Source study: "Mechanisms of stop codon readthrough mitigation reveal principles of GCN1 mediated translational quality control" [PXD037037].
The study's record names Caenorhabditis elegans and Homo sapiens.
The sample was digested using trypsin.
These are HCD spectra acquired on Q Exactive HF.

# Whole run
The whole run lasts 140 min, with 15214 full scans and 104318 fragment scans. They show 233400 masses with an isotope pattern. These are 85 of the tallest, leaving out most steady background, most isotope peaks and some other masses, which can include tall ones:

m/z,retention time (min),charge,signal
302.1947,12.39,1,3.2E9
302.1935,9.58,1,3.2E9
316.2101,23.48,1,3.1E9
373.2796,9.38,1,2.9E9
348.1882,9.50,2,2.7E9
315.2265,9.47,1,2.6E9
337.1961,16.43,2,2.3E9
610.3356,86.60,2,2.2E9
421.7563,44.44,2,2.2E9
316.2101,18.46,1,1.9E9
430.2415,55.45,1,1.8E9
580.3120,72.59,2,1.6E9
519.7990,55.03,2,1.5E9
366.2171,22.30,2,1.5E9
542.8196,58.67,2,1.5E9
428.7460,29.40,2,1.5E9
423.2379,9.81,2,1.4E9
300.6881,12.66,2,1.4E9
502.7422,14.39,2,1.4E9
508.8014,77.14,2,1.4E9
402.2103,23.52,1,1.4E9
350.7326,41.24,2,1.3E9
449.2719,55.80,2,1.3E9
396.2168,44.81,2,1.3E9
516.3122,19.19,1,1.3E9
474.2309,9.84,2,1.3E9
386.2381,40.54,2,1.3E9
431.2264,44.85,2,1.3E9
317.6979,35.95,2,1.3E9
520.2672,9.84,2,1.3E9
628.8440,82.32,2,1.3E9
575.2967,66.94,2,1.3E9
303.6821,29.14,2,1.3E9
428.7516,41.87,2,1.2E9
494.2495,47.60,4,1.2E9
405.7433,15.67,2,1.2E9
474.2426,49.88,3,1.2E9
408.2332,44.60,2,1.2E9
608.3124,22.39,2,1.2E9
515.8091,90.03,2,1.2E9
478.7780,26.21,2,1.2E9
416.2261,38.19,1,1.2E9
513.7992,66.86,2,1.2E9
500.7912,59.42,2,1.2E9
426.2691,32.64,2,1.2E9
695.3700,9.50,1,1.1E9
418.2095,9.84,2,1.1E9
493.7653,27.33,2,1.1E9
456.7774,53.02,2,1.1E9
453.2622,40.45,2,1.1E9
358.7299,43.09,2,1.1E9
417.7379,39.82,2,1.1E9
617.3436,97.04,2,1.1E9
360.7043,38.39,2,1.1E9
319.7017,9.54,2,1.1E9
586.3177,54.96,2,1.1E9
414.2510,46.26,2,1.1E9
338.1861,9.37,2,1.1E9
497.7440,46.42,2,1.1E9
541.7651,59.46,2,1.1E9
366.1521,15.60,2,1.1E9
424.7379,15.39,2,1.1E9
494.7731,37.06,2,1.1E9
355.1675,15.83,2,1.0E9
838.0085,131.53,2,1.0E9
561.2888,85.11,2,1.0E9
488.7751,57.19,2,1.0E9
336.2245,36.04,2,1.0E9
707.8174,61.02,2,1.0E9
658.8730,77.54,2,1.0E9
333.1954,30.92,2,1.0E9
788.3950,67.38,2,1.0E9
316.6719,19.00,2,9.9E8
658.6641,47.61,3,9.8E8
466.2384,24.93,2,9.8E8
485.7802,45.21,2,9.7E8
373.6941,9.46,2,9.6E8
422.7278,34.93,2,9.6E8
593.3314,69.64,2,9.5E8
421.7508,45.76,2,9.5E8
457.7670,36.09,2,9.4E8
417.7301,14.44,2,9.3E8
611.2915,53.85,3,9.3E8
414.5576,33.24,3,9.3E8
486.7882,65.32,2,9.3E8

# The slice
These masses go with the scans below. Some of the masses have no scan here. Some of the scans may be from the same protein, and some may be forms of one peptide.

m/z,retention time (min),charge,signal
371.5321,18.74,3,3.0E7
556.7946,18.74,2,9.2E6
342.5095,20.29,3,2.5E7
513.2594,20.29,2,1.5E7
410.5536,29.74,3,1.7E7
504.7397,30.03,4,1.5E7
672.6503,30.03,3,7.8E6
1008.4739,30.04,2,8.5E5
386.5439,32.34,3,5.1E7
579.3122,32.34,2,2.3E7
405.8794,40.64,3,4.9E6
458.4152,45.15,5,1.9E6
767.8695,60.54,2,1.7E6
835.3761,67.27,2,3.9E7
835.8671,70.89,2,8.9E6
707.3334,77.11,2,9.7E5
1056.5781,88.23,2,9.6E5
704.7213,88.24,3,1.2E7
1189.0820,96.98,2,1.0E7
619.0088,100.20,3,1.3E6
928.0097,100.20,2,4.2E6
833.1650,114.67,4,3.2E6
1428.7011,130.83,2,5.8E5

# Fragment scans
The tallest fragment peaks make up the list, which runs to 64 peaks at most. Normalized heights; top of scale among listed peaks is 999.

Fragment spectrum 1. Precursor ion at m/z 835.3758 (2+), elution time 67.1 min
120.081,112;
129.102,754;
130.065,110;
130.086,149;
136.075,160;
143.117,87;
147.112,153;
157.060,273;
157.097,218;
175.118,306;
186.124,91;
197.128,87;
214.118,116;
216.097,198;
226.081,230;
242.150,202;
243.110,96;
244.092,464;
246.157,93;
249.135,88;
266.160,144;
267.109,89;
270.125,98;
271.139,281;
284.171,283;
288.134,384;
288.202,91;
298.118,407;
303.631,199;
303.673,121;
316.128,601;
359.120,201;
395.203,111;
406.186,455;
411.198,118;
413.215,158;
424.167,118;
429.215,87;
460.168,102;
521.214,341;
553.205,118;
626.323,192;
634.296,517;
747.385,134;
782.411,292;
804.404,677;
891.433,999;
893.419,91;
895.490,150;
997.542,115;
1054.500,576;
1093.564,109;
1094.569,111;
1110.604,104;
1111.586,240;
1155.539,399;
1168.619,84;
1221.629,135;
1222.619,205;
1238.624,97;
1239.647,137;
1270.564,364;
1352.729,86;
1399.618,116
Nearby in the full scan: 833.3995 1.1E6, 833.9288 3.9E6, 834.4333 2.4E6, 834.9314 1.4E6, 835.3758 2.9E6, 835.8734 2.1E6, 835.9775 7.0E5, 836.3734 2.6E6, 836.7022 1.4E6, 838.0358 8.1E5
Interpretation: GVNEDTYSGILDC[Carbamidomethyl]AR
Match confidence: 0.99
Other possibilities: none
Protein: Mitochondrial glutamate carrier 1 (SLC25A22, Q9H936, Homo sapiens)
Fragment annotation: 129.102 a(2), 136.075 immonium Y, 157.097 b(2), 175.118 y(1), 186.124 int(VN-CO), 214.118 int(VN), 216.097 int(NE-CO), 226.081 int(NE-H2O), 244.092 int(NE), 246.157 y(2), 271.139 b(3), 359.120 int(NED), 406.186 y(3), 460.168 int(NEDT), 521.214 y(4), 634.296 y(5), 747.385 y(6), 804.404 y(7), 891.433 y(8), 1054.500 y(9), 1155.539 y(10), 1270.564 y(11), 1399.618 y(12)
Likely co-fragmented peptide: EWIQNTLGVNVEHK, 2+, precursor 833.93. Ions: 147.112 y(1), 284.171 y(2), 316.128 b(2), 413.215 y(3), 429.215 b(3), 626.323 y(5), 782.411 y(7)

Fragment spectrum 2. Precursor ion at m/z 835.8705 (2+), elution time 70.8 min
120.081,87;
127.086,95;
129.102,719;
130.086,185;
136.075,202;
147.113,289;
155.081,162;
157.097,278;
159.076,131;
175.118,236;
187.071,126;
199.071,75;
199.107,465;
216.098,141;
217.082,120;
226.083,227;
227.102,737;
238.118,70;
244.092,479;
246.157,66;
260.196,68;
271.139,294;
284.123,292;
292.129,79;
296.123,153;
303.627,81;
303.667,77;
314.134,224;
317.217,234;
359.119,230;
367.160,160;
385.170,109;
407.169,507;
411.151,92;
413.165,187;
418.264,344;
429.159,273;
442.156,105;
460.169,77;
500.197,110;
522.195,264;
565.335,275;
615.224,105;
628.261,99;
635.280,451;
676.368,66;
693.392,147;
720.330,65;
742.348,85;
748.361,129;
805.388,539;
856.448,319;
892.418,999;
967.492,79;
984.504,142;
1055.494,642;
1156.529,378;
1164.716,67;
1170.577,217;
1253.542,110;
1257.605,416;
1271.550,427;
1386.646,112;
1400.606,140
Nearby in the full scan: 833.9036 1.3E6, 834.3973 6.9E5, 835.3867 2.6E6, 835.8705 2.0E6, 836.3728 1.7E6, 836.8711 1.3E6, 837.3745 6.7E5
Interpretation: unidentified

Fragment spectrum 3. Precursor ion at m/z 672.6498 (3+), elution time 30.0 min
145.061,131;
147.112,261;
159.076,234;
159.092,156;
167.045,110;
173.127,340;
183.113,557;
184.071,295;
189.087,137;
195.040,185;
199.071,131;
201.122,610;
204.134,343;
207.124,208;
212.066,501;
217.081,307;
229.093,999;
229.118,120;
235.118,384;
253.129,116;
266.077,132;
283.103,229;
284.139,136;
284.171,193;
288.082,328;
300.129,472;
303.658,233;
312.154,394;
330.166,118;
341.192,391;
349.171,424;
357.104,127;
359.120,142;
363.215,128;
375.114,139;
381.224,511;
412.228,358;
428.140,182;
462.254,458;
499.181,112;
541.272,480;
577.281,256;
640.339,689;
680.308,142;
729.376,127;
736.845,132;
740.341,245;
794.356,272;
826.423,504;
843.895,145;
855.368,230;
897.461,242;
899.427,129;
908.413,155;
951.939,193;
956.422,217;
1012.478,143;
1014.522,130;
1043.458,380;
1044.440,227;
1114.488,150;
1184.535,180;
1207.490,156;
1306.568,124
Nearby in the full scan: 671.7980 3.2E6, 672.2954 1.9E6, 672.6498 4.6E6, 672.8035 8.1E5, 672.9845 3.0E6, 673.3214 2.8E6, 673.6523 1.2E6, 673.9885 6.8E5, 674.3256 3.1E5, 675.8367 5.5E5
Interpretation: LSEVDIDDDERPHNPHK
Match confidence: 0.99
Other possibilities: none
Protein: Spliceosome-associated protein CWC27 homolog (CWC27, Q6UX04, Homo sapiens)
Fragment annotation: 147.112 y(1), 173.127 a(2), 183.113 b(2)-H2O, 201.122 b(2), 284.171 y(2), 312.154 b(3)-H2O, 330.166 b(3), 363.215 y(3)-H2O, 381.224 y(3), 680.308 y(11)^2+, 729.376 y(6), 736.845 y(12)^2+, 794.356 y(13)^2+, 843.895 y(14)^2+, 908.413 y(15)^2+, 951.939 y(16)^2+, 1014.522 y(8)
Likely co-fragmented peptide: NNASTDYDLSDK, 2+, precursor 671.79. Ions: 229.093 b(2), 300.129 b(3), 349.171 y(3), 462.254 y(4), 577.281 y(5), 740.341 y(6), 855.368 y(7), 956.422 y(8), 1114.488 y(10)

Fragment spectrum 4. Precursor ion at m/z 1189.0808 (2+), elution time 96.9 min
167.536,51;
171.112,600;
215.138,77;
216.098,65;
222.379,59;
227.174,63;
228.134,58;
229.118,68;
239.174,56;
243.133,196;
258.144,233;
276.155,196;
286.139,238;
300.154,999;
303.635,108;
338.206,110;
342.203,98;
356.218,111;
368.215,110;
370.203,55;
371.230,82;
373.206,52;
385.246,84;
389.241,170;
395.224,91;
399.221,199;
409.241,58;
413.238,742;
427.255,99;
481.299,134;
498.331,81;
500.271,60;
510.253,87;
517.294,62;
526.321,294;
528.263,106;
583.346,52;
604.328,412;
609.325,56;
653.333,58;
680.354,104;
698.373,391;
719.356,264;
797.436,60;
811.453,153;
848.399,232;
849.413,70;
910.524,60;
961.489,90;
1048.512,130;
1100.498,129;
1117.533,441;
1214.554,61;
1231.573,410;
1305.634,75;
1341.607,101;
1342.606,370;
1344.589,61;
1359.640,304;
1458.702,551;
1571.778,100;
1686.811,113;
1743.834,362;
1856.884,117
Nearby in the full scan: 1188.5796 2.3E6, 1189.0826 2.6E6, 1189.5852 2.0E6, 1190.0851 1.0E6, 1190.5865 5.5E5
Interpretation: no reliable match

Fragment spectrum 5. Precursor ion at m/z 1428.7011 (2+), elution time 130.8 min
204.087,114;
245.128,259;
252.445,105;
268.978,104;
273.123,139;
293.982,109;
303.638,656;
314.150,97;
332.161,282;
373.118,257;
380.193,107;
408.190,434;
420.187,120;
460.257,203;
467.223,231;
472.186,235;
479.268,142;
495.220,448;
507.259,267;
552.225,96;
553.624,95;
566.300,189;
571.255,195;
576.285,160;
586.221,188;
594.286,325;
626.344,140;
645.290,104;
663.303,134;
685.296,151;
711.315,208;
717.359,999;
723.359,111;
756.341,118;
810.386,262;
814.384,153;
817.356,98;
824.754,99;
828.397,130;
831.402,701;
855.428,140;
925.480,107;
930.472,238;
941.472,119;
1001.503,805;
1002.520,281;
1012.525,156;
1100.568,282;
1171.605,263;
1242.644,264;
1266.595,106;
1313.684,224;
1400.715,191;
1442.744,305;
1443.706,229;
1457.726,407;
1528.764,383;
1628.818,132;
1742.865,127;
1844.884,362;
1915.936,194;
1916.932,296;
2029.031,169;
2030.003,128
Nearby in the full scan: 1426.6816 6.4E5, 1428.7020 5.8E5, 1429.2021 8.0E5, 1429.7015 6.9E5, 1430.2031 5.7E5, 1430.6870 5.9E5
Interpretation: SPFYVSFLAGC[Carbamidomethyl]VAGSAAAVAVNPC[Carbamidomethyl]DVVK
Match confidence: 0.99
Other possibilities: none
Protein: Mitochondrial glutamate carrier 1 (SLC25A22, Q9H936, Homo sapiens)
Fragment annotation: 245.128 int(PF), 314.150 b(3)-H2O, 332.161 b(3), 373.118 int(PC[Carbamidomethyl]D), 408.190 int(PFY), 467.223 a(4), 472.186 int(PC[Carbamidomethyl]DV), 495.220 b(4), 507.259 int(PFYV), 571.255 int(PC[Carbamidomethyl]DVV), 576.285 b(5)-H2O, 594.286 b(5), 663.303 b(6)-H2O, 717.359 y(6), 810.386 b(7)-H2O, 814.384 y(7)-NH3, 828.397 b(7), 831.402 y(7), 930.472 y(8), 941.472 b(8), 1001.503 y(9), 1012.525 b(9), 1100.568 y(10), 1171.605 y(11), 1242.644 y(12), 1313.684 y(13), 1400.715 y(14), 1457.726 y(15), 1528.764 y(16), 1844.884 y(19), 1915.936 y(20), 1916.932 y(20) iso1, 2029.031 y(21)

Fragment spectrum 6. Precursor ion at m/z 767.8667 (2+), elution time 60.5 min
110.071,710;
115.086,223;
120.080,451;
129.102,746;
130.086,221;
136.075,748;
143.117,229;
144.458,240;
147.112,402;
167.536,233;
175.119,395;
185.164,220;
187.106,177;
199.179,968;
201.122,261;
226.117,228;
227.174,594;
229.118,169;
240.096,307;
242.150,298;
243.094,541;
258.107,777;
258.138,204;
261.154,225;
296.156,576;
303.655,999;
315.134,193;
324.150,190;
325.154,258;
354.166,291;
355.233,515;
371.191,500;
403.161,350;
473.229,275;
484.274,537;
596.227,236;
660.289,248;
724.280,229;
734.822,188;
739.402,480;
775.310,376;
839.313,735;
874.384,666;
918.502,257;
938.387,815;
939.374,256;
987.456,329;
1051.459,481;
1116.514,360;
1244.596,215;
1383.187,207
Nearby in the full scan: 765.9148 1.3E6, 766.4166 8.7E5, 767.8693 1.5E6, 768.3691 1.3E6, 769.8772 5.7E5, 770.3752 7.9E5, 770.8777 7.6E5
Interpretation: LLQEIVDQC[Carbamidomethyl]M[Oxidation]NR
Match confidence: 0.99
Other possibilities: none
Protein: Serine palmitoyltransferase 1 (SPTLC1, O15269, Homo sapiens)
Fragment annotation: 175.119 y(1), 199.179 a(2), 227.174 b(2), 355.233 b(3), 371.191 int(LQE), 484.274 b(4), 596.227 y(4), 660.289 y(5)-CH4SO, 724.280 y(5), 775.310 y(6)-CH4SO, 839.313 y(6), 874.384 y(7)-CH4SO, 938.387 y(7), 1051.459 y(8), 1116.514 y(9)-CH4SO

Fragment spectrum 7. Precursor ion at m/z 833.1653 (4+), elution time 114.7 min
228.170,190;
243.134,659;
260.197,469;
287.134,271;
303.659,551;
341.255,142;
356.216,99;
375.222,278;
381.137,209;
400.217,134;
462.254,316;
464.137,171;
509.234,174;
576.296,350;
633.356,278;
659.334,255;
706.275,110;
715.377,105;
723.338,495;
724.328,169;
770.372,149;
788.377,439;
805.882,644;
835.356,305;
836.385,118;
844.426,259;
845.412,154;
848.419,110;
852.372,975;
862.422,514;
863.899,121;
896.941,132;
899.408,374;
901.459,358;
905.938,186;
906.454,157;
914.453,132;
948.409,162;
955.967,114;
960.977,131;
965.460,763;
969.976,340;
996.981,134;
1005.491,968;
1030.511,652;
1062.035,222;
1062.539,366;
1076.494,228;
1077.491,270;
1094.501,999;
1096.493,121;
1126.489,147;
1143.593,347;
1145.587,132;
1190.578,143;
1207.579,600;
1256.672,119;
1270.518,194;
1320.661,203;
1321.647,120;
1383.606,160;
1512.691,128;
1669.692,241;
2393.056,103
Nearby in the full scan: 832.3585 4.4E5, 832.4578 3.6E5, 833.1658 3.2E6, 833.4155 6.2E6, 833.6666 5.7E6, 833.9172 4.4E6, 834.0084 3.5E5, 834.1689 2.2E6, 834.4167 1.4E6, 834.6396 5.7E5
Interpretation: IVKPN[Ammonia-loss]GEKPDEFESGISQALLELEM[Oxidation]NSDLK
Match confidence: 0.65
Other possibilities: none
Protein: Small ribosomal subunit protein eS7 (RPS7, P62081, Homo sapiens), if the peptide is right
Fragment annotation: 228.170 int(VK), 243.134 int(LE), 260.197 y(2), 287.134 int(SQA), 341.255 b(3), 356.216 int(LLE), 375.222 y(3), 381.137 int(PN[Ammonia-loss]GE), 400.217 int(ISQA), 462.254 y(4), 509.234 int(PN[Ammonia-loss]GEK), 576.296 y(5), 659.334 y(6)-CH4SO, 723.338 y(6), 788.377 y(7)-CH4SO, 805.882 b(15)^2+, 835.356 y(7)-NH3, 852.372 y(7), 862.422 b(16)^2+, 896.941 b(17)-H2O^2+, 901.459 y(8)-CH4SO, 905.938 b(17)^2+, 960.977 b(18)-H2O^2+, 965.460 y(8), 969.976 b(18)^2+, 996.981 y(18)^2+, 1005.491 b(19)^2+, 1062.035 b(20)^2+, 1062.539 b(20)^2+ iso1, 1076.494 y(9)-H2O, 1077.491 y(9)-NH3, 1094.501 y(9), 1190.578 y(10)-NH3, 1207.579 y(10), 1256.672 y(11)-CH4SO, 1320.661 y(11)

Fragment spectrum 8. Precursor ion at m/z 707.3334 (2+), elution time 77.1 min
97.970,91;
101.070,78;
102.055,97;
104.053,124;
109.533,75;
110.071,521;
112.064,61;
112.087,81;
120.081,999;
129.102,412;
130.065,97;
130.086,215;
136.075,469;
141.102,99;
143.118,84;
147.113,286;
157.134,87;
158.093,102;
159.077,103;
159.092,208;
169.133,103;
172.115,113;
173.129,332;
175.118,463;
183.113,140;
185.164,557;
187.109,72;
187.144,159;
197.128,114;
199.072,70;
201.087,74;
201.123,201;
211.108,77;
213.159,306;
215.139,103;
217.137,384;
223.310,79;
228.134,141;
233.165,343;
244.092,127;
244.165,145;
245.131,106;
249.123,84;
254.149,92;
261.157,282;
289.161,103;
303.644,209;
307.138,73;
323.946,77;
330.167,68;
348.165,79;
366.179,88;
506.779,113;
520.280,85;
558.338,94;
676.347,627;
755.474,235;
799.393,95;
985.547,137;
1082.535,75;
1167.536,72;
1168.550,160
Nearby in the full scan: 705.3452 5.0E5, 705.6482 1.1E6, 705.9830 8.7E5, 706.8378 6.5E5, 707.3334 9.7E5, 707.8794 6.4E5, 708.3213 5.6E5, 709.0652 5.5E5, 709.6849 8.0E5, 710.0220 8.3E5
Interpretation: unassigned

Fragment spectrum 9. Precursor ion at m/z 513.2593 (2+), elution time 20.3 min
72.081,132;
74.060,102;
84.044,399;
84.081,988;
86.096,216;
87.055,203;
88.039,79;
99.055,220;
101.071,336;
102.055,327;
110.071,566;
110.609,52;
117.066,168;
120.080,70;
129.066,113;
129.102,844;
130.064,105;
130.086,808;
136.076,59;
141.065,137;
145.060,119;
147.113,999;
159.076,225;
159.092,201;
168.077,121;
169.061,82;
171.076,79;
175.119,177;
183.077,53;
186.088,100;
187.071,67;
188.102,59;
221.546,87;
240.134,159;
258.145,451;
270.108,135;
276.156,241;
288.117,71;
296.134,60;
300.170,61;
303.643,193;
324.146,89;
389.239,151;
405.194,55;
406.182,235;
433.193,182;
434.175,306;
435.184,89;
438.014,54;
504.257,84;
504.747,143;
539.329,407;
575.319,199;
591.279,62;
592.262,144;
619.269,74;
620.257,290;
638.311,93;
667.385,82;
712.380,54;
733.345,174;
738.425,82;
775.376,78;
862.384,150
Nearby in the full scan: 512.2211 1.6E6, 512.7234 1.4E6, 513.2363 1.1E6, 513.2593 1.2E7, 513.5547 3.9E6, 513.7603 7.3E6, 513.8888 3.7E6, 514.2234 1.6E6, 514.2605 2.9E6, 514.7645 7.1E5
Interpretation: QGQHWLEK
Match confidence: 0.99
Other possibilities: none
Protein: Signal peptidase complex catalytic subunit SEC11A (SEC11A, P67812, Homo sapiens)
Fragment annotation: 84.044 immonium E-H2O, 84.081 immonium K-NH3, 86.096 immonium L/I, 101.071 a(1), 102.055 immonium E, 110.071 immonium H, 129.102 y(1)-H2O, 130.086 y(1)-NH3, 147.113 y(1), 159.092 immonium W, 168.077 b(2)-H2O, 169.061 b(2)-NH3, 186.088 b(2), 258.145 y(2)-H2O, 276.156 y(2), 296.134 b(3)-H2O, 300.170 int(WL), 324.146 int(HW), 389.239 y(3), 433.193 b(4)-H2O, 434.175 b(4)-NH3, 504.257 parent-H2O^2+, 504.747 parent-NH3^2+, 575.319 y(4), 619.269 b(5)-H2O, 620.257 b(5)-NH3, 712.380 y(5), 733.345 b(6)-NH3, 862.384 b(7)-NH3

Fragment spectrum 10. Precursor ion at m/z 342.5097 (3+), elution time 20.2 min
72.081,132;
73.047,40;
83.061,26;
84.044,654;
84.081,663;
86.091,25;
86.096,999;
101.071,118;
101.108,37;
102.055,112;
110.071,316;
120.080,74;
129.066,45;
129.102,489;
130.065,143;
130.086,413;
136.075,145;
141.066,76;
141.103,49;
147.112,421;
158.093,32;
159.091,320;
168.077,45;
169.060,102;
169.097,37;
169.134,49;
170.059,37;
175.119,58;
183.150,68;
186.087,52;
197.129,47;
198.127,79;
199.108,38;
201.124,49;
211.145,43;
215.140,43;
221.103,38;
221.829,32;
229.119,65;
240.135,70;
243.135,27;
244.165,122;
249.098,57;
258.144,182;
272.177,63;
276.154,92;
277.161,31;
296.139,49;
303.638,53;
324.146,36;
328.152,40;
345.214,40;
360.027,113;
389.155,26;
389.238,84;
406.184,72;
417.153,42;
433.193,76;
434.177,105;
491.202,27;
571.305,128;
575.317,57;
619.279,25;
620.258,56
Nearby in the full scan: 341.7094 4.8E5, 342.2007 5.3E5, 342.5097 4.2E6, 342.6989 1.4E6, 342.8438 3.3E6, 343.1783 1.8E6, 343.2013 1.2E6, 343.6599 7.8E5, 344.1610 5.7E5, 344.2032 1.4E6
The same neutral mass as scan 9, in a different charge state and at about the same time. The peaks in common include that scan's b(2), y(1), y(2), y(3) and y(4).
Interpretation: QGQHWLEK
Match confidence: 0.99
Other possibilities: none
Protein: Signal peptidase complex catalytic subunit SEC11A (SEC11A, P67812, Homo sapiens)
Fragment annotation: 84.044 immonium E-H2O, 84.081 immonium K-NH3, 86.096 immonium L/I, 101.071 a(1), 101.108 immonium K, 102.055 immonium E, 110.071 immonium H, 129.102 y(1)-H2O, 130.086 y(1)-NH3, 147.112 y(1), 158.093 a(2), 159.091 immonium W, 168.077 b(2)-H2O, 169.060 b(2)-NH3, 186.087 b(2), 215.140 int(LE-CO), 243.135 int(LE), 258.144 y(2)-H2O, 276.154 y(2), 296.139 b(3)-H2O, 324.146 int(HW), 389.238 y(3), 433.193 b(4)-H2O, 434.177 b(4)-NH3, 575.317 y(4), 619.279 b(5)-H2O, 620.258 b(5)-NH3

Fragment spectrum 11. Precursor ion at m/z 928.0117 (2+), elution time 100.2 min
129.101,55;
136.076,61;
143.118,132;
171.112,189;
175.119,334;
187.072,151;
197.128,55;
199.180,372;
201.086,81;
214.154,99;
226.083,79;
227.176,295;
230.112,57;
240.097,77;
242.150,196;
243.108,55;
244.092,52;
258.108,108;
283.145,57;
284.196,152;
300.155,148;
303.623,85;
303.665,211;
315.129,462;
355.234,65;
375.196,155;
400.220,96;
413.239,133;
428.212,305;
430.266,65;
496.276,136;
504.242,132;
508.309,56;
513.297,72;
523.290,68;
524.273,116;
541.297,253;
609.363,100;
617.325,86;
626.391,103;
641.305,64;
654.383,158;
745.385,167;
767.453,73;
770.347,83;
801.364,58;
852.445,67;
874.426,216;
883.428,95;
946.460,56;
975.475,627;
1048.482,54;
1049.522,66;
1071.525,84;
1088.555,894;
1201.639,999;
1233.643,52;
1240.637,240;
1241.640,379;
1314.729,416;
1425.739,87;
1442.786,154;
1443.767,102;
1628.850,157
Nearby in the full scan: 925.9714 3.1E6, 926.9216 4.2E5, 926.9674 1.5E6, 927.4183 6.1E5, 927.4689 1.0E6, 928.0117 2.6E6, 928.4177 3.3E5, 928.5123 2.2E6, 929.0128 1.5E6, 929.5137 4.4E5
Interpretation: LLGEQIILTEQLEAER
Match confidence: 0.99
Other possibilities: none
Protein: Protein PET117 homolog, mitochondrial (PET117, Q6UWS5, Homo sapiens)
Fragment annotation: 143.118 int(LG-CO), 171.112 int(LG), 175.119 y(1), 187.072 int(GE), 199.180 a(2), 201.086 int(EA), 214.154 int(QI-CO), 227.176 b(2), 230.112 int(EQ-CO), 240.097 int(EQ-H2O), 242.150 int(QI), 258.108 int(EQ), 284.196 b(3), 300.155 int(LGE), 315.129 int(GEQ), 355.234 int(QII), 375.196 y(3), 413.239 b(4), 428.212 int(LGEQ), 504.242 y(4), 523.290 b(5)-H2O, 524.273 b(5)-NH3, 541.297 b(5), 617.325 y(5), 626.391 a(6), 654.383 b(6), 745.385 y(6), 874.426 y(7), 975.475 y(8), 1071.525 y(9)-NH3, 1088.555 y(9), 1201.639 y(10), 1314.729 y(11), 1442.786 y(12), 1628.850 y(14)

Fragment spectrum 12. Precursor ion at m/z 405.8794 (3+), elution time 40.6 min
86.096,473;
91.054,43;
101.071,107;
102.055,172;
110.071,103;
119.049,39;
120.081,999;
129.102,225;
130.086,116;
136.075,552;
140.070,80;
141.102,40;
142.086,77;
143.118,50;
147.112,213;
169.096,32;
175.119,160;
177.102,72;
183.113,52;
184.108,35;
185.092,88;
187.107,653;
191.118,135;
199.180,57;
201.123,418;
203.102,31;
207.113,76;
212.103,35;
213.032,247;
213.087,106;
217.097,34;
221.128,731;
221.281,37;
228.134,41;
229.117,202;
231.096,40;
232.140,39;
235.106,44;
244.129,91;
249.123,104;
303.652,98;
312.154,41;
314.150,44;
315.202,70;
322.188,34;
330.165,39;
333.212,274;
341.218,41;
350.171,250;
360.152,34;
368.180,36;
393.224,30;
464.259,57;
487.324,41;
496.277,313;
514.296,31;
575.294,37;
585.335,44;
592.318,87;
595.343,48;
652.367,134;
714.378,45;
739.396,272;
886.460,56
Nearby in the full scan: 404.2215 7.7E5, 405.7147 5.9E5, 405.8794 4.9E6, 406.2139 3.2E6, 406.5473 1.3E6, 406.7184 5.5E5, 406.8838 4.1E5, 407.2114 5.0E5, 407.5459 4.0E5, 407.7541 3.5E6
Interpretation: VETFSGVYK[Carboxymethyl]K
Match confidence: 0.75
Other possibilities: none
Protein: Small ribosomal subunit protein eS7 (RPS7, P62081, Homo sapiens), if the peptide is right
Fragment annotation: 102.055 immonium E, 120.081 immonium F, 129.102 y(1)-H2O, 130.086 y(1)-NH3, 136.075 immonium Y, 147.112 y(1), 201.123 a(2), 203.102 int(ET-CO), 207.113 int(FS-CO), 213.087 int(ET-H2O), 217.097 int(FS-H2O), 221.128 int(TF-CO), 229.117 b(2), 231.096 int(ET), 235.106 int(FS), 244.129 int(SGV), 249.123 int(TF), 312.154 b(3)-H2O, 315.202 y(2)-H2O, 330.165 b(3), 333.212 y(2), 350.171 int(YK[Carboxymethyl]), 496.277 y(3), 595.343 y(4), 652.367 y(5), 739.396 y(6), 886.460 y(7)

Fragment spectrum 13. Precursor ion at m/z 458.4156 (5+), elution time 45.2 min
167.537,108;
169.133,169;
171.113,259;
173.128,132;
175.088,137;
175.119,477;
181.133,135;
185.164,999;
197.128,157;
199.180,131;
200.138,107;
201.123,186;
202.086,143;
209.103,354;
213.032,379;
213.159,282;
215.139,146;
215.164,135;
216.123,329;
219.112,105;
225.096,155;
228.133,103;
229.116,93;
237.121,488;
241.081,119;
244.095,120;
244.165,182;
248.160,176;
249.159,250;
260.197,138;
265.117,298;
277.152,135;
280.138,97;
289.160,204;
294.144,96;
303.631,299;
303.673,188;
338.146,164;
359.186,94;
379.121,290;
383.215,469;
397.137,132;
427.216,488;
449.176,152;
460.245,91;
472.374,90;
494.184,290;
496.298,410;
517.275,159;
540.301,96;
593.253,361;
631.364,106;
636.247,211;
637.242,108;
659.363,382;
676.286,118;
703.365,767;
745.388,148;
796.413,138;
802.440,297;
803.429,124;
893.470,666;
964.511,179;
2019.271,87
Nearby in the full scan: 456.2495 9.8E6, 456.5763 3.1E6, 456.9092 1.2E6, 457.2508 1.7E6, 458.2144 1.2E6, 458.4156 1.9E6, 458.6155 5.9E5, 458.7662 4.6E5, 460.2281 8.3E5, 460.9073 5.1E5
Interpretation: not identified

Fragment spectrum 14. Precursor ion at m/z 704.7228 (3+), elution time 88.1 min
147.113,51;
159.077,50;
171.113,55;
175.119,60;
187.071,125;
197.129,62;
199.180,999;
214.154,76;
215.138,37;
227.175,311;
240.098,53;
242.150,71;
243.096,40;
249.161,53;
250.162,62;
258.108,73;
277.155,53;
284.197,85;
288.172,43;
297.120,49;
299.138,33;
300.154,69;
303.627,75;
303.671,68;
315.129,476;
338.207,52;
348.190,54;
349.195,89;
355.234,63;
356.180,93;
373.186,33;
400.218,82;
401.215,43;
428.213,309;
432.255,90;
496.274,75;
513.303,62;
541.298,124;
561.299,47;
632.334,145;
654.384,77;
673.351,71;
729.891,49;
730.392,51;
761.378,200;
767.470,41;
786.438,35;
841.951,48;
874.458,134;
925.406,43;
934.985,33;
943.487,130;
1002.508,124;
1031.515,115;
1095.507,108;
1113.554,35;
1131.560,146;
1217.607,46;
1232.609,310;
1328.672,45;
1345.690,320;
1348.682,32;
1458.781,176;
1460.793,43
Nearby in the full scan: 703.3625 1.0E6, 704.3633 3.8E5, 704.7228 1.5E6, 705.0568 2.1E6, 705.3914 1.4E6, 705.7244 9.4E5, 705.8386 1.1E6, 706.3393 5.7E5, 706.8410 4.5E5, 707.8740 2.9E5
Relative to scan 11, this peptide measures about 257.14 Da heavier. Recurring here: that scan's b(2), b(3), b(5) and b(6). Shifted by that mass: scan 11's y(1) to 432.255 (y(3) here), y(3) to 632.334 (y(5) here), y(4) to 761.378 (y(6) here), y(5) to 874.458 (y(7) here), y(6) to 1002.508 (y(8) here).
Interpretation: LLGEQIILTEQLEAEREK
Match confidence: 0.99
Other possibilities: none
Protein: Protein PET117 homolog, mitochondrial (PET117, Q6UWS5, Homo sapiens)
Fragment annotation: 147.113 y(1), 159.077 int(GE-CO), 171.113 int(LG), 187.071 int(GE), 197.129 int(LT-H2O), 199.180 a(2), 214.154 int(QI-CO), 215.138 int(LT), 227.175 b(2), 240.098 int(EQ-H2O), 242.150 int(QI), 258.108 int(EQ), 284.197 b(3), 297.120 int(GEQ-H2O), 300.154 int(LGE), 315.129 int(GEQ), 355.234 int(QII), 428.213 int(LGEQ), 432.255 y(3), 513.303 a(5), 541.298 b(5), 561.299 y(4), 632.334 y(5), 654.384 b(6), 673.351 y(11)^2+, 729.891 y(12)^2+, 730.392 y(12)^2+ iso1, 761.378 y(6), 767.470 b(7), 786.438 y(13)^2+, 841.951 y(14)-NH3^2+, 874.458 y(7), 934.985 y(16)-NH3^2+, 943.487 y(16)^2+, 1002.508 y(8), 1113.554 y(9)-H2O, 1131.560 y(9), 1232.609 y(10), 1328.672 y(11)-NH3, 1345.690 y(11), 1458.781 y(12)

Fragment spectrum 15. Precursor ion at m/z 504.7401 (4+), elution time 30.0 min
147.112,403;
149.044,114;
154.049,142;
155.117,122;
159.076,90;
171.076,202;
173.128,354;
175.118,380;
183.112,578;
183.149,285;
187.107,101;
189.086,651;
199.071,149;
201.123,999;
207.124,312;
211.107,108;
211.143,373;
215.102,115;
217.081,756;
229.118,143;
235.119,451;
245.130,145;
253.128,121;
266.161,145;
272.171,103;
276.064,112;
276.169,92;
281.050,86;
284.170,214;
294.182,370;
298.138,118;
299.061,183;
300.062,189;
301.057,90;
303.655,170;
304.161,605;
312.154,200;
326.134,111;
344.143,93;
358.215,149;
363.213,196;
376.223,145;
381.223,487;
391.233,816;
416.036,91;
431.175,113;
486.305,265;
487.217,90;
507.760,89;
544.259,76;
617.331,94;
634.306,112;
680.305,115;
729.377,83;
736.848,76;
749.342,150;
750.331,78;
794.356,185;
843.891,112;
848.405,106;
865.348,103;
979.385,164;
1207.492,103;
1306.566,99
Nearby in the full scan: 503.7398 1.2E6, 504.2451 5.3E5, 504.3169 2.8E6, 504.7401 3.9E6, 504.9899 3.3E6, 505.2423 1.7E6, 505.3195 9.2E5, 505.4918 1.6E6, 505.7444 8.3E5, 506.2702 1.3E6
Same neutral mass as scan 3, at another charge and at about the same time. Recurring here: scan 3's y(1), y(2), y(3), y(6), y(11)^2+, y(12)^2+, y(13)^2+ and y(14)^2+.
Interpretation: LSEVDIDDDERPHNPHK
Match confidence: 0.99
Other possibilities: none
Protein: Spliceosome-associated protein CWC27 homolog (CWC27, Q6UX04, Homo sapiens)
Fragment annotation: 147.112 y(1), 173.128 a(2), 183.112 b(2)-H2O, 201.123 b(2), 266.161 y(2)-H2O, 284.170 y(2), 312.154 b(3)-H2O, 326.134 int(EVD-H2O), 344.143 int(EVD), 363.213 y(3)-H2O, 381.223 y(3), 431.175 int(SEVD), 507.760 y(8)^2+, 544.259 b(5), 680.305 y(11)^2+, 729.377 y(6), 736.848 y(12)^2+, 794.356 y(13)^2+, 843.891 y(14)^2+

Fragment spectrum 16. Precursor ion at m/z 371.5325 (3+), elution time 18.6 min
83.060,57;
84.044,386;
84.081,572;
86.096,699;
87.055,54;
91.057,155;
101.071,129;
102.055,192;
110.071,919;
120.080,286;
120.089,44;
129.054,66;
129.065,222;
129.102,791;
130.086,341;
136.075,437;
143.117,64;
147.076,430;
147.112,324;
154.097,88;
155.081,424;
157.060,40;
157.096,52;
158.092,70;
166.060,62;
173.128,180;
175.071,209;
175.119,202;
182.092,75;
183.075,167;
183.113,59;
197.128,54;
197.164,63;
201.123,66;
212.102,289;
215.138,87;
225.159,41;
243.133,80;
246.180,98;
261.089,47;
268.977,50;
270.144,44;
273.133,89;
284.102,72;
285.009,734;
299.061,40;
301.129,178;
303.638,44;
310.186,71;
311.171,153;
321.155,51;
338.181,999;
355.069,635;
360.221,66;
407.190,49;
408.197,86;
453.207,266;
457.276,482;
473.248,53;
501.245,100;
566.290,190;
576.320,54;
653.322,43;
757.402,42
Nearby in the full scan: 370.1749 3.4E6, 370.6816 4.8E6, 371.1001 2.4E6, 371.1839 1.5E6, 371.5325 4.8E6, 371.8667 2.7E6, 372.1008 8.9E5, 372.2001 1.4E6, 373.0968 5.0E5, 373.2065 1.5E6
Interpretation: QAGVYHPNVK
Match confidence: 0.99
Other possibilities: none
Protein: Cytosolic 5'-nucleotidase 3A (NT5C3A, Q9H0P0, Homo sapiens)
Fragment annotation: 84.044 immonium Q-NH3, 84.081 immonium K-NH3, 87.055 immonium N, 101.071 a(1), 110.071 immonium H, 129.102 y(1)-H2O, 130.086 y(1)-NH3, 136.075 immonium Y, 147.112 y(1), 182.092 b(2)-H2O, 183.075 b(2)-NH3, 246.180 y(2), 311.171 int(PNV), 338.181 b(4)-H2O, 360.221 y(3), 457.276 y(4), 501.245 b(5)-H2O, 757.402 y(6)

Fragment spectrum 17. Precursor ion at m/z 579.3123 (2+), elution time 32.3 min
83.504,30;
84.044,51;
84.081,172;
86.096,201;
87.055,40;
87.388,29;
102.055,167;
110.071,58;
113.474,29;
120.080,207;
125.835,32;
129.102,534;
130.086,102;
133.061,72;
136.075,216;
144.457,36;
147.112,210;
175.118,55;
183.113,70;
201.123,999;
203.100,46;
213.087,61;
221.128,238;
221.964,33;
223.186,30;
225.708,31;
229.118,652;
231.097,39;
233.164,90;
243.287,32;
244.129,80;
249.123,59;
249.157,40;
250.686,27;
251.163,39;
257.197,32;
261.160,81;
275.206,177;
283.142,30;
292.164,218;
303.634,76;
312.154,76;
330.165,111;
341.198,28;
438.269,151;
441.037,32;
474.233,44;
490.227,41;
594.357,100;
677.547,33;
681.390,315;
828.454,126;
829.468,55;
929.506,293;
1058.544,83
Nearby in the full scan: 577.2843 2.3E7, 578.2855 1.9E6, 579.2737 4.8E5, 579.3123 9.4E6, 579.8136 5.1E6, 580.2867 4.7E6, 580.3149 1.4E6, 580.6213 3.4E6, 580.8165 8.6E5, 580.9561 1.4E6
Interpretation: VETFSGVYKK
Match confidence: 0.99
Other possibilities: none
Protein: Small ribosomal subunit protein eS7 (RPS7, P62081, Homo sapiens)
Fragment annotation: 84.044 immonium E-H2O, 84.081 immonium K-NH3, 102.055 immonium E, 120.080 immonium F, 129.102 y(1)-H2O, 130.086 y(1)-NH3, 136.075 immonium Y, 147.112 y(1), 201.123 a(2), 203.100 int(ET-CO), 213.087 int(ET-H2O), 221.128 int(TF-CO), 229.118 b(2), 231.097 int(ET), 244.129 int(SGV), 249.123 int(TF), 257.197 y(2)-H2O, 275.206 y(2), 292.164 int(YK), 312.154 b(3)-H2O, 330.165 b(3), 341.198 y(6)^2+, 438.269 y(3), 594.357 y(5), 681.390 y(6), 828.454 y(7), 929.506 y(8), 1058.544 y(9)

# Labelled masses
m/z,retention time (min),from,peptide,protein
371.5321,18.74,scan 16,QAGVYHPNVK,NT5C3A
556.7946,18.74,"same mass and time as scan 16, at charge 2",QAGVYHPNVK,NT5C3A
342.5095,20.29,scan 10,QGQHWLEK,SEC11A
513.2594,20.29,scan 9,QGQHWLEK,SEC11A
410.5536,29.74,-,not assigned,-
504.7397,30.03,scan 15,LSEVDIDDDERPHNPHK,CWC27
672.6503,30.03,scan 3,LSEVDIDDDERPHNPHK,CWC27
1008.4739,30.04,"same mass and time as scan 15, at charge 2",LSEVDIDDDERPHNPHK,CWC27
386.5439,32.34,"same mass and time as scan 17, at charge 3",VETFSGVYKK,RPS7
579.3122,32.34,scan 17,VETFSGVYKK,RPS7
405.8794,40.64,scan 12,VETFSGVYK[Carboxymethyl]K (uncertain),"RPS7, if the peptide is right"
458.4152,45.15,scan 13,not assigned,-
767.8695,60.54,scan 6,LLQEIVDQC[Carbamidomethyl]M[Oxidation]NR,SPTLC1
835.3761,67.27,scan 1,GVNEDTYSGILDC[Carbamidomethyl]AR,SLC25A22
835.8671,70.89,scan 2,not assigned,-
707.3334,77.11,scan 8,not assigned,-
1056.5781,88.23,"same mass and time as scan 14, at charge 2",LLGEQIILTEQLEAEREK,PET117
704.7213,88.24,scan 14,LLGEQIILTEQLEAEREK,PET117
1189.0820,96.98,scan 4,not assigned,-
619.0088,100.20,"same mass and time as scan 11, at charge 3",LLGEQIILTEQLEAER,PET117
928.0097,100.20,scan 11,LLGEQIILTEQLEAER,PET117
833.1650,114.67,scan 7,IVKPN[Ammonia-loss]GEKPDEFESGISQALLELEM[Oxidation]NSDLK (uncertain),"RPS7, if the peptide is right"
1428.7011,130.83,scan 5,SPFYVSFLAGC[Carbamidomethyl]VAGSAAAVAVNPC[Carbamidomethyl]DVVK,SLC25A22

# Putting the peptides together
- Scans 1 and 5: 2 peptides of Mitochondrial glutamate carrier 1 (SLC25A22, Q9H936, Homo sapiens). These scans cover residues 223-250 and 259-273 of its 323 residues.
- Scans 11 and 14: 2 peptides of Protein PET117 homolog, mitochondrial (PET117, Q6UWS5, Homo sapiens). These scans cover residues 54-71 of its 81 residues.